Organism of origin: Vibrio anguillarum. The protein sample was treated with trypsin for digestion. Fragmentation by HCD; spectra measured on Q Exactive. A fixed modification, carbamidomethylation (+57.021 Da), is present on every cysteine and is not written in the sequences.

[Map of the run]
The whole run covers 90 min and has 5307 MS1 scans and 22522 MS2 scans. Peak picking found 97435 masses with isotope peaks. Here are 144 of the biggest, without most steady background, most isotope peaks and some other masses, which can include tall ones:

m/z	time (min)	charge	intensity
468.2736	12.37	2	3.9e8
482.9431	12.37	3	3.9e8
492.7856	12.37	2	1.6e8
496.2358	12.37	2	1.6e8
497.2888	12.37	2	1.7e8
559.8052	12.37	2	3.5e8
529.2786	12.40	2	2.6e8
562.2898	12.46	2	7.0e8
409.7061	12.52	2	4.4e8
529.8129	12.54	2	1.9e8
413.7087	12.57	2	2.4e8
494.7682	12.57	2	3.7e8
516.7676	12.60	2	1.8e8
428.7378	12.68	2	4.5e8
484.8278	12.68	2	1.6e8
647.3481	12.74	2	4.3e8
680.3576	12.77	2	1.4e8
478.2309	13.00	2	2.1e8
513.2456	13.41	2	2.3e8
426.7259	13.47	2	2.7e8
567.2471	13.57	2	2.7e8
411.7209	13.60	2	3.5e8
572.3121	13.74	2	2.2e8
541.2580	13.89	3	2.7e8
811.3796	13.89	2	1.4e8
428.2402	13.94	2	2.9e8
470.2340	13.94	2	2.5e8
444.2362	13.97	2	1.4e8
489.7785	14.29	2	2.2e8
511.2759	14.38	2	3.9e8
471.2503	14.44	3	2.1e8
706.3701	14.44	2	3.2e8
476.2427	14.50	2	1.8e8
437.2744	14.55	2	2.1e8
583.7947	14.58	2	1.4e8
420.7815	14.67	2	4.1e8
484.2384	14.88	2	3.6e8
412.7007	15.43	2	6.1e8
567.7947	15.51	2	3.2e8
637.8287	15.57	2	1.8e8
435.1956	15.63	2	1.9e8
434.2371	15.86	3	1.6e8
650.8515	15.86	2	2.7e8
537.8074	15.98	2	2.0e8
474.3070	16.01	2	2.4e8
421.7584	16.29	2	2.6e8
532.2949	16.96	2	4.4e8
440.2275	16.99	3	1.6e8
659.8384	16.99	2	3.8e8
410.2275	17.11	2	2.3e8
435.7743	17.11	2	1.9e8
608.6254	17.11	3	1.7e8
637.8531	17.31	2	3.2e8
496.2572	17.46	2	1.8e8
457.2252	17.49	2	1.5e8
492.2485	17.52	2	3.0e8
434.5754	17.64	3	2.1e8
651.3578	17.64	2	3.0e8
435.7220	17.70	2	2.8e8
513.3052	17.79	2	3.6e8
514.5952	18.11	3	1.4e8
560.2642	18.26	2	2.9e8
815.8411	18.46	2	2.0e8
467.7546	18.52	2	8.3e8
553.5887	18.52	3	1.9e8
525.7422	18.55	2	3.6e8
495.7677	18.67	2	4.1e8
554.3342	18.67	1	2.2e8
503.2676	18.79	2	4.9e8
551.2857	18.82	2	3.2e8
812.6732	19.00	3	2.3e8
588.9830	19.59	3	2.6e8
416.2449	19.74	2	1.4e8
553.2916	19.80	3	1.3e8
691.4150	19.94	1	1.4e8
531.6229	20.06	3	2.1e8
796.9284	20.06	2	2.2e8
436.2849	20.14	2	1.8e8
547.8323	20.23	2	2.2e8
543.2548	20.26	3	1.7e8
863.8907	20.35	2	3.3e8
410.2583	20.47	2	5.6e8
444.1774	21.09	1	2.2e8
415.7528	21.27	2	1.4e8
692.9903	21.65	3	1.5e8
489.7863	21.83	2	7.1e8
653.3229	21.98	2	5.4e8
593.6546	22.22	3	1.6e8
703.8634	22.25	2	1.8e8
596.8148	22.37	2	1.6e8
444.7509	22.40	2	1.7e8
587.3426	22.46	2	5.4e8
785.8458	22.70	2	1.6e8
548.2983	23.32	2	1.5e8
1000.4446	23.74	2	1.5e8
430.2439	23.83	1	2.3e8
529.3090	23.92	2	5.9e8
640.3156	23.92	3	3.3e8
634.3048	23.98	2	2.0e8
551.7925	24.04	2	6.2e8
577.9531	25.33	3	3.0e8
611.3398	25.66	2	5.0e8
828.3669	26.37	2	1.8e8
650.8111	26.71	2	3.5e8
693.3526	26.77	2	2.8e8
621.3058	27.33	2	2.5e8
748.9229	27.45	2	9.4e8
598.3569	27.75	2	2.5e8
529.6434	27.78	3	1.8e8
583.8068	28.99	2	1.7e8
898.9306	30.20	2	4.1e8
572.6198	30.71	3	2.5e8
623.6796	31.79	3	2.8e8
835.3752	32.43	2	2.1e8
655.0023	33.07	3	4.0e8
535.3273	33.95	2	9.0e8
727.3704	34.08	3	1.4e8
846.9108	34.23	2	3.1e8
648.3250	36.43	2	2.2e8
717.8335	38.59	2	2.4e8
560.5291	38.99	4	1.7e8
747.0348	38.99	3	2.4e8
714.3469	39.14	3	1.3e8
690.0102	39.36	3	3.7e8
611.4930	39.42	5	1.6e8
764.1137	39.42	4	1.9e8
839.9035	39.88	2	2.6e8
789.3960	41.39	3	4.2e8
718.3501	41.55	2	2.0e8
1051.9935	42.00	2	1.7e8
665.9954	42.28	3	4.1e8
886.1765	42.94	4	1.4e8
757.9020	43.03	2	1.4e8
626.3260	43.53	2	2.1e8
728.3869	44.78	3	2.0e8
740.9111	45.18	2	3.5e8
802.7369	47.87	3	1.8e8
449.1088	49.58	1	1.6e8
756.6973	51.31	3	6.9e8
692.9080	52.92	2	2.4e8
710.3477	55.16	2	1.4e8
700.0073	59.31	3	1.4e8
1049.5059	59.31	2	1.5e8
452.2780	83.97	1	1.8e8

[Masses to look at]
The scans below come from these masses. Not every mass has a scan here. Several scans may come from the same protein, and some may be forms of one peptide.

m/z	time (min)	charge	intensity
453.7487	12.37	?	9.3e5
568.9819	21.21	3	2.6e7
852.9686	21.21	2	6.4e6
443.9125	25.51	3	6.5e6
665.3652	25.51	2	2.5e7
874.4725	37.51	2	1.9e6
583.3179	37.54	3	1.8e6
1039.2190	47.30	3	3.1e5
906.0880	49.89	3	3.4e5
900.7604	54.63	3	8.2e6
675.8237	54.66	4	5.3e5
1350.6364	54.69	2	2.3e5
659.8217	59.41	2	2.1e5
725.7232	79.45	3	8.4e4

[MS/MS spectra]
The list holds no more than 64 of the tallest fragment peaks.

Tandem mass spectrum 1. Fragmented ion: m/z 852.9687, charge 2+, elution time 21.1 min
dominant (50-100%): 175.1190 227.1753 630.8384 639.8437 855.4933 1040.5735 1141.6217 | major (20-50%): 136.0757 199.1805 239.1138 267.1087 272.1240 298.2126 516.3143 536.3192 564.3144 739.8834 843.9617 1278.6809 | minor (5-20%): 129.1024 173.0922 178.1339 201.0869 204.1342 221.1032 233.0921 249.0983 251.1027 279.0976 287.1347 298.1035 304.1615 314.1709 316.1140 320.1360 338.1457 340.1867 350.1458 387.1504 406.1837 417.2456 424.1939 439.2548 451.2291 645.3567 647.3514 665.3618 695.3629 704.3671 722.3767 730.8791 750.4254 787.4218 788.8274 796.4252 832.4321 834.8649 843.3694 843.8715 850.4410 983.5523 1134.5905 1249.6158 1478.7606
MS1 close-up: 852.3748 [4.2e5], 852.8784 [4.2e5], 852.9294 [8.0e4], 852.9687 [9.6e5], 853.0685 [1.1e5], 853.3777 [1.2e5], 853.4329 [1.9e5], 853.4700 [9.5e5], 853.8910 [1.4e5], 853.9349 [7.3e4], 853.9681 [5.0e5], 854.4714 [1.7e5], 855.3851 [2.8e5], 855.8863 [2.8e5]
Assignment: LLAEHTGQPLEVIER, probability 99%
From: ATP-dependent Clp protease proteolytic subunit (clpP, A0A191W2Y4)
Labelled peaks: y7 at 855.4933; y10 at 1141.6217; y9 at 1040.5735; y1 at 175.1190; y11-H2O²⁺ at 630.8384; y11²⁺ at 639.8437; b2 at 227.1753; a2 at 199.1805; precursor-H2O²⁺ at 843.9617; y4 at 516.3143; int. EH at 267.1087; a5 at 536.3192; b5 at 564.3144; y11 at 1278.6809; b3 at 298.2126; int. HT at 239.1138; y13²⁺ at 739.8834; b6 at 665.3618; int. AEH at 338.1457; b8 at 850.4410; y3 at 417.2456; y13-H2O²⁺ at 730.8791; int. HTGQ at 424.1939; y12²⁺ at 704.3671; int. HT-H2O at 221.1032; int. AE at 201.0869; int. EH-H2O at 249.0983; y8 at 983.5523; y2 at 304.1615; y14²⁺ at 796.4252; b7 at 722.3767; int. PLE at 340.1867; y5 at 645.3567; y12-H2O²⁺ at 695.3629; int. LAEH at 451.2291; b8-H2O at 832.4321; int. PLEV at 439.2548; y13 at 1478.7606; int. LAE at 314.1709; y14-H2O²⁺ at 787.4218; int. AE-CO at 173.0922; int. AEH-H2O at 320.1360; y2-NH3 at 287.1347; b6-H2O at 647.3514

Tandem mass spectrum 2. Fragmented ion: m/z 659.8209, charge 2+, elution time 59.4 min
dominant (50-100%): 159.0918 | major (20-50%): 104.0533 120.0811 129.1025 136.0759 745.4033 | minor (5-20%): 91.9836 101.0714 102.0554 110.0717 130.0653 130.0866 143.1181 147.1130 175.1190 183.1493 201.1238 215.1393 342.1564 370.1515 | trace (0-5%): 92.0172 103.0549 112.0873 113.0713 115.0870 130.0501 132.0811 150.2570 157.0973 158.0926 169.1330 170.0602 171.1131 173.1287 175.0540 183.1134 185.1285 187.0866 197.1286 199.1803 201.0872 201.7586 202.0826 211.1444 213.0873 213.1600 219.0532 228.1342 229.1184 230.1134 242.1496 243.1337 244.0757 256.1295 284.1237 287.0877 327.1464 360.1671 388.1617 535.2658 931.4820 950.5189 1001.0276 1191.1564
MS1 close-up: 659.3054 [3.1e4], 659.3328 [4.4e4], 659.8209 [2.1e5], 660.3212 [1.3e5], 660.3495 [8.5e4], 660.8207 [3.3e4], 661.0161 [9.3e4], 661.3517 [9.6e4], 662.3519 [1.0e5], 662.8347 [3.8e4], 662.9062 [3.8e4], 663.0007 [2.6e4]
Assignment: unassigned

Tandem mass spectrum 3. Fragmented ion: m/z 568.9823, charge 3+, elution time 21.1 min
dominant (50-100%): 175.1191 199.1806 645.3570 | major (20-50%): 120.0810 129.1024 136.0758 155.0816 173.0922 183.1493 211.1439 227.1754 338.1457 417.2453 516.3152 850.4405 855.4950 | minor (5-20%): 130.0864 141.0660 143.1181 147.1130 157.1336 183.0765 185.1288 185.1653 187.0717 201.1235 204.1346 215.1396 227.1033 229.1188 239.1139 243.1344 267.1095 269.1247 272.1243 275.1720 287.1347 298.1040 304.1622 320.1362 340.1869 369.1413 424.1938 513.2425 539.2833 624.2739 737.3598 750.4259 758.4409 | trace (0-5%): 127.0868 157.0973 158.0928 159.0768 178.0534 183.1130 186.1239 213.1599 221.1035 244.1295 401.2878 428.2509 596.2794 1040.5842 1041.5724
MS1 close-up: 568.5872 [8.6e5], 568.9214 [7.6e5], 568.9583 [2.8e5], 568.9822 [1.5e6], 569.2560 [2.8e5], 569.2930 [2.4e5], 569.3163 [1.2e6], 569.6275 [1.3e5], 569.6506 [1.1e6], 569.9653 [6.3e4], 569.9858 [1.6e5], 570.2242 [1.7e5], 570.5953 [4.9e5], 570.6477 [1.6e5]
The same neutral mass as scan 1, at another charge and at about the same time. Shared peaks include that scan's b2, b8, y1, y2, y3, y4, y5 and y7.
Assignment: LLAEHTGQPLEVIER, probability 99%
From: ATP-dependent Clp protease proteolytic subunit (clpP, A0A191W2Y4)
Labelled peaks: a2 at 199.1806; y1 at 175.1191; y5 at 645.3570; int. PL-CO at 183.1493; y4 at 516.3152; b2 at 227.1754; b8 at 850.4405; y7 at 855.4950; int. PL at 211.1439; int. AEH at 338.1457; y3 at 417.2453; int. HT at 239.1139; int. LA-CO at 157.1336; int. PLE at 340.1869; y6 at 758.4409; y2-NH3 at 287.1347; int. VI-CO at 185.1653; int. LE at 243.1344; int. LA at 185.1288; y2 at 304.1622; int. EH at 267.1095; int. AEH-H2O at 320.1362; int. EV-CO at 201.1235; int. HTGQ at 424.1938; int. LE-CO at 215.1396; int. EV at 229.1188; int. TG-H2O at 141.0660; y1-NH3 at 158.0928; int. TG at 159.0768; int. HT-H2O at 221.1035; y7²⁺ at 428.2509; int. VI at 213.1599

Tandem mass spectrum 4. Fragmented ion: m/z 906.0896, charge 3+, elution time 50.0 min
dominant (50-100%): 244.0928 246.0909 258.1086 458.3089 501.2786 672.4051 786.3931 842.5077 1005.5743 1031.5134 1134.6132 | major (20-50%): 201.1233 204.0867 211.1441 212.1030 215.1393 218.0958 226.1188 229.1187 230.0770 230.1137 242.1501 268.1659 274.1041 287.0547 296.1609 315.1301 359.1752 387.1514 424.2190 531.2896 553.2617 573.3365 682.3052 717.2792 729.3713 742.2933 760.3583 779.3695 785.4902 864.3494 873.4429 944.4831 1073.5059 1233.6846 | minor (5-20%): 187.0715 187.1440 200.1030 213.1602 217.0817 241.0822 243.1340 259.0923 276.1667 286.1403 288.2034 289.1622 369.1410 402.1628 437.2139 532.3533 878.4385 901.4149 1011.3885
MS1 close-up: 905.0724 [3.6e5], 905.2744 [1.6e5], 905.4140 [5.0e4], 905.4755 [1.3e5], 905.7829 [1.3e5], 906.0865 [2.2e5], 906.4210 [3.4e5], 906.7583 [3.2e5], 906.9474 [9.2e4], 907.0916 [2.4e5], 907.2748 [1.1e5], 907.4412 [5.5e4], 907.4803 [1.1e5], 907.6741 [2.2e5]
Assignment: DTDRDNFM[Oxidation]SADQAVEYGLVDAVLR, probability 99%
From: ATP-dependent Clp protease proteolytic subunit (clpP, A0A191W2Y4)
Labelled peaks: y8 at 842.5077; y4 at 458.3089; y9 at 1005.5743; y6 at 672.4051; y10 at 1134.6132; y5 at 573.3365; b13²⁺ at 742.2933; int. ADQ at 315.1301; y7 at 785.4902; y11 at 1233.6846; b7 at 864.3494; int. SAD at 274.1041; b6 at 717.2792; y2 at 288.2034; int. VDA at 286.1403; b8 at 1011.3885; b2 at 217.0817; int. SADQ at 402.1628

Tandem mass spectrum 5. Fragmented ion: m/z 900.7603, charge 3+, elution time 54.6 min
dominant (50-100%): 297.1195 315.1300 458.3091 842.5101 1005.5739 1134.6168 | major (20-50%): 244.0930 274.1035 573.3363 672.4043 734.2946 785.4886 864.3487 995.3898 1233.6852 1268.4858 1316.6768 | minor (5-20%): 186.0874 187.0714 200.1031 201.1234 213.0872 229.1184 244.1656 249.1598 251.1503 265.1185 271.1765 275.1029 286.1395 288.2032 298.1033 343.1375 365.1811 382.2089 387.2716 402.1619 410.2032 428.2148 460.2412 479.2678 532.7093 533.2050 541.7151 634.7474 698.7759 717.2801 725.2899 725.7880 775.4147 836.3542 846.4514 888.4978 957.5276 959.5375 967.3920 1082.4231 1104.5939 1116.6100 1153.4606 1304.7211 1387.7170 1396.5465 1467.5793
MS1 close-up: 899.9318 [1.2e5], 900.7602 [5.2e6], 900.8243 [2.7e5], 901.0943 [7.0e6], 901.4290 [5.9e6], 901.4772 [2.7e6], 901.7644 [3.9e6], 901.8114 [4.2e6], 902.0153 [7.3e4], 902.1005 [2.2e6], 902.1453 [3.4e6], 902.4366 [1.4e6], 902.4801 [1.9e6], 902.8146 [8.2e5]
Relative to scan 4, this peptide measures about 15.99 Da lighter. Shared peaks include scan 4's y4, y5, y6, y7, y8, y9, y10 and y11. Shifted by that mass, divided by the ion's charge: that scan's b8 to 995.3898, b13²⁺ to 734.2946.
Assignment: DTDRDNFMSADQAVEYGLVDAVLR, probability 99%
From: ATP-dependent Clp protease proteolytic subunit (clpP, A0A191W2Y4)
Labelled peaks: y8 at 842.5101; y9 at 1005.5739; y4 at 458.3091; y10 at 1134.6168; y5 at 573.3363; y6 at 672.4043; b13²⁺ at 734.2946; b8 at 995.3898; int. DQ at 244.0930; b7 at 864.3487; y11 at 1233.6852; b11 at 1268.4858; y7 at 785.4886; int. SAD at 274.1035; y2 at 288.2032; b6 at 717.2801; b10 at 1153.4606; b9 at 1082.4231; int. VE at 229.1184; b13 at 1467.5793; b9-NH3²⁺ at 533.2050; int. SADQ at 402.1619; b11²⁺ at 634.7474; b13-NH3²⁺ at 725.7880; y12 at 1304.7211; y2-NH3 at 271.1765; y3 at 387.2716; a8 at 967.3920; b12²⁺ at 698.7759; b13-H2O²⁺ at 725.2899; b9-H2O²⁺ at 532.7093; b12 at 1396.5465; int. VDA at 286.1395; int. QA at 200.1031; y10-H2O at 1116.6100; b9²⁺ at 541.7151; int. VE-CO at 201.1234; a7 at 836.3542
Apparently also in the isolation window: EGQILFTYLHLAPDFPQTEELIK/3 at m/z 901.48, with b2 at 187.0714; b3 at 315.1300; b4 at 428.2148; y8 at 957.5276; y9 at 1104.5939; y11 at 1316.6768; y12 at 1387.7170

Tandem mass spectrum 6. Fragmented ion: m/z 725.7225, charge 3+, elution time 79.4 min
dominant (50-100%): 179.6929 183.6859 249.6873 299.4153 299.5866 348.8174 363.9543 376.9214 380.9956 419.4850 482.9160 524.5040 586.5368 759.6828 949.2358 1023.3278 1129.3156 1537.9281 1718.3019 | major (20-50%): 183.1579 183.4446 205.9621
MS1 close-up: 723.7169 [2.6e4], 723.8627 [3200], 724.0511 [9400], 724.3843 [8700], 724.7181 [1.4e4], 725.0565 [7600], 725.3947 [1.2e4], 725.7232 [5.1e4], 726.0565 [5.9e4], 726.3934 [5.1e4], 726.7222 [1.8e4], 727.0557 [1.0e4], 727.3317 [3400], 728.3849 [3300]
Assignment: unknown

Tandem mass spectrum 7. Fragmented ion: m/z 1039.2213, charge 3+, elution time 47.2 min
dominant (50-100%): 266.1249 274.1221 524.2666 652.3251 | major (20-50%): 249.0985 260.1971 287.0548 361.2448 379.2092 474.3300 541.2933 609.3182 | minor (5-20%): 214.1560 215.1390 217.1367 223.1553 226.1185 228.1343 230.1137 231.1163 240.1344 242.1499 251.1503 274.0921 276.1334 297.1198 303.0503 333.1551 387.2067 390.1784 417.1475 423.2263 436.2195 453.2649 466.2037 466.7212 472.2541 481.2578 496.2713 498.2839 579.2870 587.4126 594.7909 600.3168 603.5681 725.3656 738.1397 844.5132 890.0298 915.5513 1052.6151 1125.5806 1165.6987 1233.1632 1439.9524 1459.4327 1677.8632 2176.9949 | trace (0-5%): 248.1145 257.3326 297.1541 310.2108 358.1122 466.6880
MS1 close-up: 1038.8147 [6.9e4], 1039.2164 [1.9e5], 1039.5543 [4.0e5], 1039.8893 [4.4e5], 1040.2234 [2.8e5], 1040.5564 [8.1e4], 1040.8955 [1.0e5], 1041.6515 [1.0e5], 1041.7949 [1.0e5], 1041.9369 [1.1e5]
Assignment: [Carbamyl]-VMIHQPLGGFQGQASDIQIHAQEILTIK, probability 40%
From: ATP-dependent Clp protease proteolytic subunit (clpP, A0A191W2Y4), if the peptide is right
Labelled peaks: int. HQ at 266.1249; b2 at 274.1221; b4 at 524.2666; b5 at 652.3251; y3 at 361.2448; y4 at 474.3300; y2 at 260.1971; int. IHQ at 379.2092; int. LT at 215.1390; int. IH at 251.1503; y9 at 1052.6151; a4 at 496.2713; int. IQ at 242.1499; y8 at 915.5513; int. QP at 226.1185; b3 at 387.2067; int. LGG at 228.1343; int. IH-CO at 223.1553; y7 at 844.5132; int. HAQE at 466.2037; y5 at 587.4126; y10 at 1165.6987; int. PLGGF at 472.2541; int. GGFQ at 390.1784; int. PLGGFQ at 600.3168; int. FQ at 276.1334; int. IQ-CO at 214.1560; int. GFQ at 333.1551

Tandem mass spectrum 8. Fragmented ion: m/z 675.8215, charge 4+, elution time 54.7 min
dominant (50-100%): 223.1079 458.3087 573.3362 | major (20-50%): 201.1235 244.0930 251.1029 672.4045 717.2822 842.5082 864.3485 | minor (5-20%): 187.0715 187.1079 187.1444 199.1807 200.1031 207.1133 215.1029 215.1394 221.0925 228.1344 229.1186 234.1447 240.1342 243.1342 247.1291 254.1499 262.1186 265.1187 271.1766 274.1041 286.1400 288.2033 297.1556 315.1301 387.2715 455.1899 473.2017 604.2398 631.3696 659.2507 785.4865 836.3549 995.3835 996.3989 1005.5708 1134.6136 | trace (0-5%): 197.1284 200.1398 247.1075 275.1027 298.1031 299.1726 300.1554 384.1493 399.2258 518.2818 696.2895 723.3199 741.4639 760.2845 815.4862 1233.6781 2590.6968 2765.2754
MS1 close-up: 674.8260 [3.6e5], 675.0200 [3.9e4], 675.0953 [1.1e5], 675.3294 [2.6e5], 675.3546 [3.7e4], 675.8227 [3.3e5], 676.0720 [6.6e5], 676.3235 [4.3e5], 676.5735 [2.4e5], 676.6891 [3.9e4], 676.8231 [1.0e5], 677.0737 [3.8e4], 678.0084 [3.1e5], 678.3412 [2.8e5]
Same neutral mass as scan 5, in a different charge state and at about the same time. The peaks in common include that scan's y4, y5, y6, y7, y8, y9, y10 and y11.
Assignment: DTDRDNFMSADQAVEYGLVDAVLR, probability 99%
From: ATP-dependent Clp protease proteolytic subunit (clpP, A0A191W2Y4)
Labelled peaks: y5 at 573.3362; y4 at 458.3087; y8 at 842.5082; y6 at 672.4045; b7 at 864.3485; int. DQ at 244.0930; int. VE-CO at 201.1235; b6 at 717.2822; int. AD at 187.0715; y3 at 387.2715; y2 at 288.2033; int. ADQ at 315.1301; int. VD-CO at 187.1079; a7 at 836.3549; y2-NH3 at 271.1766; int. VE at 229.1186; int. VDA at 286.1400; y9 at 1005.5708; int. VD at 215.1029; y7 at 785.4865; y10 at 1134.6136; b8 at 995.3835; int. YG at 221.0925; int. SAD at 274.1041; int. NF at 262.1186; int. QA at 200.1031; y11 at 1233.6781; int. LVDA at 399.2258; int. AVE at 300.1554; int. QAV at 299.1726

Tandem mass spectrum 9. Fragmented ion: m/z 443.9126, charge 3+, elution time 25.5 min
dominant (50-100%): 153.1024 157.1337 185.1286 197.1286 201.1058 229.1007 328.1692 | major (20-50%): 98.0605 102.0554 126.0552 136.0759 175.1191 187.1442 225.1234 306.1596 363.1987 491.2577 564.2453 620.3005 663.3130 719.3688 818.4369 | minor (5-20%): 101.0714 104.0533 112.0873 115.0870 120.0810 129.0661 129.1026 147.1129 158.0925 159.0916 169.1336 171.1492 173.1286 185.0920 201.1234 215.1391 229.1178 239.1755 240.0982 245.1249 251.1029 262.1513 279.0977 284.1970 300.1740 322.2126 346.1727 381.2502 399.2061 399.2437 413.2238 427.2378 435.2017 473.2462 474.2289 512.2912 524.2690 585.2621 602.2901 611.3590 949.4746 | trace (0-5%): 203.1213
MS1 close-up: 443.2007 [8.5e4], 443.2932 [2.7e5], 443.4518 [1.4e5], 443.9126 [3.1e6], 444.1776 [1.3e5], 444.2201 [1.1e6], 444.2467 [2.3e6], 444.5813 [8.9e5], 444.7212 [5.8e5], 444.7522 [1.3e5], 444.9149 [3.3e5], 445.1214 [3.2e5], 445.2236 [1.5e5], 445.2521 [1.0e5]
Assignment: ALVPMVVEQTSR, probability 99%
From: ATP-dependent Clp protease proteolytic subunit (clpP, A0A191W2Y4)
Labelled peaks: a2 at 157.1337; b2 at 185.1286; int. VPM at 328.1692; y1 at 175.1191; y5 at 620.3005; y4 at 491.2577; y3 at 363.1987; y6 at 719.3688; y7 at 818.4369; E immonium at 102.0554; y2 at 262.1513; M immonium at 104.0533; b3 at 284.1970; b5 at 512.2912; y1-NH3 at 158.0925; y5-H2O at 602.2901; y4-NH3 at 474.2289; y8 at 949.4746; Q immonium at 101.0714; int. VPMV at 427.2378; y4-H2O at 473.2462; b6 at 611.3590; y2-NH3 at 245.1249; b4 at 381.2502; R-NH3 immonium at 112.0873; y3-NH3 at 346.1727

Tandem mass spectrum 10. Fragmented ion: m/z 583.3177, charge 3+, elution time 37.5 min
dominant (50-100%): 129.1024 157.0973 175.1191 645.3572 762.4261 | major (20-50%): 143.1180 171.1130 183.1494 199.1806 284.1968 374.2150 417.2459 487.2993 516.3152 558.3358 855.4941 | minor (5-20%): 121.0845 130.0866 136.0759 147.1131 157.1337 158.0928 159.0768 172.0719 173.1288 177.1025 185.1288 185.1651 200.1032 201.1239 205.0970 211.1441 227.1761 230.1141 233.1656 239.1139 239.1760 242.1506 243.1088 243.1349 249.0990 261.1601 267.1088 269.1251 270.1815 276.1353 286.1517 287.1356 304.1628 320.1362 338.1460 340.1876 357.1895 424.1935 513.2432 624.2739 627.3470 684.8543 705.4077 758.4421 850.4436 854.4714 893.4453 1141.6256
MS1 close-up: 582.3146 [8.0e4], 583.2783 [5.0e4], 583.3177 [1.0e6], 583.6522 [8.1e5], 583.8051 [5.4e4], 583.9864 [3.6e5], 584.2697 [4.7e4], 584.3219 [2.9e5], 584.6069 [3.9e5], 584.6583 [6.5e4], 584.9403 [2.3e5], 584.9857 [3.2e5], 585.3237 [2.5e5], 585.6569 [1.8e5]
Against scan 3, this peptide measures about 43.01 Da heavier. The peaks in common include that scan's y1, y2, y3, y4, y5, y6 and y7. Shifted by that mass: scan 3's b2 to 270.1815, b8 to 893.4453.
Assignment: [Carbamyl]-LLAEHTGQPLEVIER, probability 90%
From: ATP-dependent Clp protease proteolytic subunit (clpP, A0A191W2Y4)
Labelled peaks: a1 at 129.1024; y1 at 175.1191; b1 at 157.0973; y5 at 645.3572; int. PL-CO at 183.1494; y7 at 855.4941; y4 at 516.3152; y3 at 417.2459; int. PL at 211.1441; b8 at 893.4453; b2 at 270.1815; int. AEH at 338.1460; int. HT at 239.1139; int. LA at 185.1288; int. EH at 267.1088; y6 at 758.4421; int. LA-CO at 157.1337; int. HTGQ at 424.1935; int. PLE at 340.1876; int. LE at 243.1349; y2 at 304.1628; y2-NH3 at 287.1356; y1-NH3 at 158.0928; y2-H2O at 286.1517; int. TG at 159.0768; y5-H2O at 627.3470; y10 at 1141.6256; int. AEH-H2O at 320.1362; int. EH-H2O at 249.0990

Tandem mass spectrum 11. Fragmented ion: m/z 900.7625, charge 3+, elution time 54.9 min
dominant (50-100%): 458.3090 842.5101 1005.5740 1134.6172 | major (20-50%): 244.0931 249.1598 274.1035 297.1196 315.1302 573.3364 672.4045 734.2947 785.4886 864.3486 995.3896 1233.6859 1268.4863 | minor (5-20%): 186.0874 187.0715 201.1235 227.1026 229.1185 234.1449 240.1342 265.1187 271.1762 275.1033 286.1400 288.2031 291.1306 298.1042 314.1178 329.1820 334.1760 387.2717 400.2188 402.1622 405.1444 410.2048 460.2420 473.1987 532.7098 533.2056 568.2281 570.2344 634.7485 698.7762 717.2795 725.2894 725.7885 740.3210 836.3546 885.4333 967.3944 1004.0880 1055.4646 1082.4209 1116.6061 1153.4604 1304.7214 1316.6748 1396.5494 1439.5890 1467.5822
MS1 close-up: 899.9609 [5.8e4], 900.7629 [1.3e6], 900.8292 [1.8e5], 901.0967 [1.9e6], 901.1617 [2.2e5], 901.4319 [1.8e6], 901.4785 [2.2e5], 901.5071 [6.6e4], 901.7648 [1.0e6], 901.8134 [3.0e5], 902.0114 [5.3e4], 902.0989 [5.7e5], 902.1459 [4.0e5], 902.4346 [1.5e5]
Same precursor as scan 5 and at about the same time. Recurring here: that scan's y5, y6, y7, y8, y9, y10, y11 and y12.
Assignment: DTDRDNFMSADQAVEYGLVDAVLR, probability 99%
From: ATP-dependent Clp protease proteolytic subunit (clpP, A0A191W2Y4)
Labelled peaks: y8 at 842.5101; y4 at 458.3090; y9 at 1005.5740; y10 at 1134.6172; b13²⁺ at 734.2947; y6 at 672.4045; y5 at 573.3364; b8 at 995.3896; int. ADQ at 315.1302; int. DQ at 244.0931; b7 at 864.3486; y11 at 1233.6859; b11 at 1268.4863; y7 at 785.4886; int. SAD at 274.1035; y2 at 288.2031; b9 at 1082.4209; b10 at 1153.4604; b6 at 717.2795; int. SADQ at 402.1622; int. VE at 229.1185; b13-NH3²⁺ at 725.7885; b11²⁺ at 634.7485; int. AD at 187.0715; b9-NH3²⁺ at 533.2056; b13 at 1467.5822; b13-H2O²⁺ at 725.2894; y12 at 1304.7214; y3 at 387.2717; a7 at 836.3546; b12²⁺ at 698.7762; y2-NH3 at 271.1762; y10-H2O at 1116.6061; a8 at 967.3944; b12 at 1396.5494; int. VDA at 286.1400; int. VE-CO at 201.1235; b9-H2O²⁺ at 532.7098; b10-H2O²⁺ at 568.2281; a13 at 1439.5890; int. MSAD at 405.1444; int. YGL at 334.1760; b19-H2O²⁺ at 1055.4646

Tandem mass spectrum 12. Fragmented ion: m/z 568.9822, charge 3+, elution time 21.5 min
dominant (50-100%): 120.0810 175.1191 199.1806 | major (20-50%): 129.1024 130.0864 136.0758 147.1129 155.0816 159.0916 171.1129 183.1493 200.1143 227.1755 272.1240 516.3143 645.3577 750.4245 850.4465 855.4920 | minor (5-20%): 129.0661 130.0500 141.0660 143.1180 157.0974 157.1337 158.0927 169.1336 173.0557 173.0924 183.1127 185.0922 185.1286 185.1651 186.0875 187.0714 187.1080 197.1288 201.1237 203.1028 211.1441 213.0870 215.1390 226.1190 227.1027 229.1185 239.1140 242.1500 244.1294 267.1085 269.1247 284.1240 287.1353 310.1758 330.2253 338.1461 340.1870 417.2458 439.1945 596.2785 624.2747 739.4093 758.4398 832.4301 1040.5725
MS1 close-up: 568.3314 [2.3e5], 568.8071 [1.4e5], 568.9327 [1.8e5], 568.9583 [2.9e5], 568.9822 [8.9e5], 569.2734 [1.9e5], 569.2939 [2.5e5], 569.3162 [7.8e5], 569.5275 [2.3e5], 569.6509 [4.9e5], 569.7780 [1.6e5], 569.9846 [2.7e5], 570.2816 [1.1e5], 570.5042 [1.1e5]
The same precursor as scan 3 and at about the same time. Recurring here: scan 3's b2, b8, y1, y3, y4, y5, y6 and y7.
Assignment: LLAEHTGQPLEVIER, probability 99%
From: ATP-dependent Clp protease proteolytic subunit (clpP, A0A191W2Y4)
Labelled peaks: y1 at 175.1191; a2 at 199.1806; y5 at 645.3577; y4 at 516.3143; y7 at 855.4920; b2 at 227.1755; b8 at 850.4465; y3 at 417.2458; int. AEH at 338.1461; y1-NH3 at 158.0927; int. PLE at 340.1870; y2-NH3 at 287.1353; y6 at 758.4398; b8-H2O at 832.4301; int. AEHT at 439.1945; y9 at 1040.5725

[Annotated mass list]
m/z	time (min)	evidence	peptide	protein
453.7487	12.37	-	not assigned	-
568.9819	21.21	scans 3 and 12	LLAEHTGQPLEVIER	clpP
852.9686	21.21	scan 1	LLAEHTGQPLEVIER	clpP
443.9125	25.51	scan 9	ALVPMVVEQTSR	clpP
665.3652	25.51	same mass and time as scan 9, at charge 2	ALVPMVVEQTSR	clpP
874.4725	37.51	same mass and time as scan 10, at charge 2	[Carbamyl]-LLAEHTGQPLEVIER	clpP
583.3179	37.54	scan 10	[Carbamyl]-LLAEHTGQPLEVIER	clpP
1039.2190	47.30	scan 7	[Carbamyl]-VMIHQPLGGFQGQASDIQIHAQEILTIK (only a guess)	clpP, if the peptide is right
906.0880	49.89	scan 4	DTDRDNFM[Oxidation]SADQAVEYGLVDAVLR	clpP
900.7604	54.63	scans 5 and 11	DTDRDNFMSADQAVEYGLVDAVLR	clpP
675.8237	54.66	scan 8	DTDRDNFMSADQAVEYGLVDAVLR	clpP
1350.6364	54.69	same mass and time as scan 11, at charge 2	DTDRDNFMSADQAVEYGLVDAVLR	clpP
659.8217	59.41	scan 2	not assigned	-
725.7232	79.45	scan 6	not assigned	-

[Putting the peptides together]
- Scans 1, 3, 4, 5, 8, 9, 10, 11 and 12: 3 peptides of ATP-dependent Clp protease proteolytic subunit (clpP, A0A191W2Y4). These scans cover residues 15-26 and 166-204 of its 208 residues. Scan 7 may belong here too.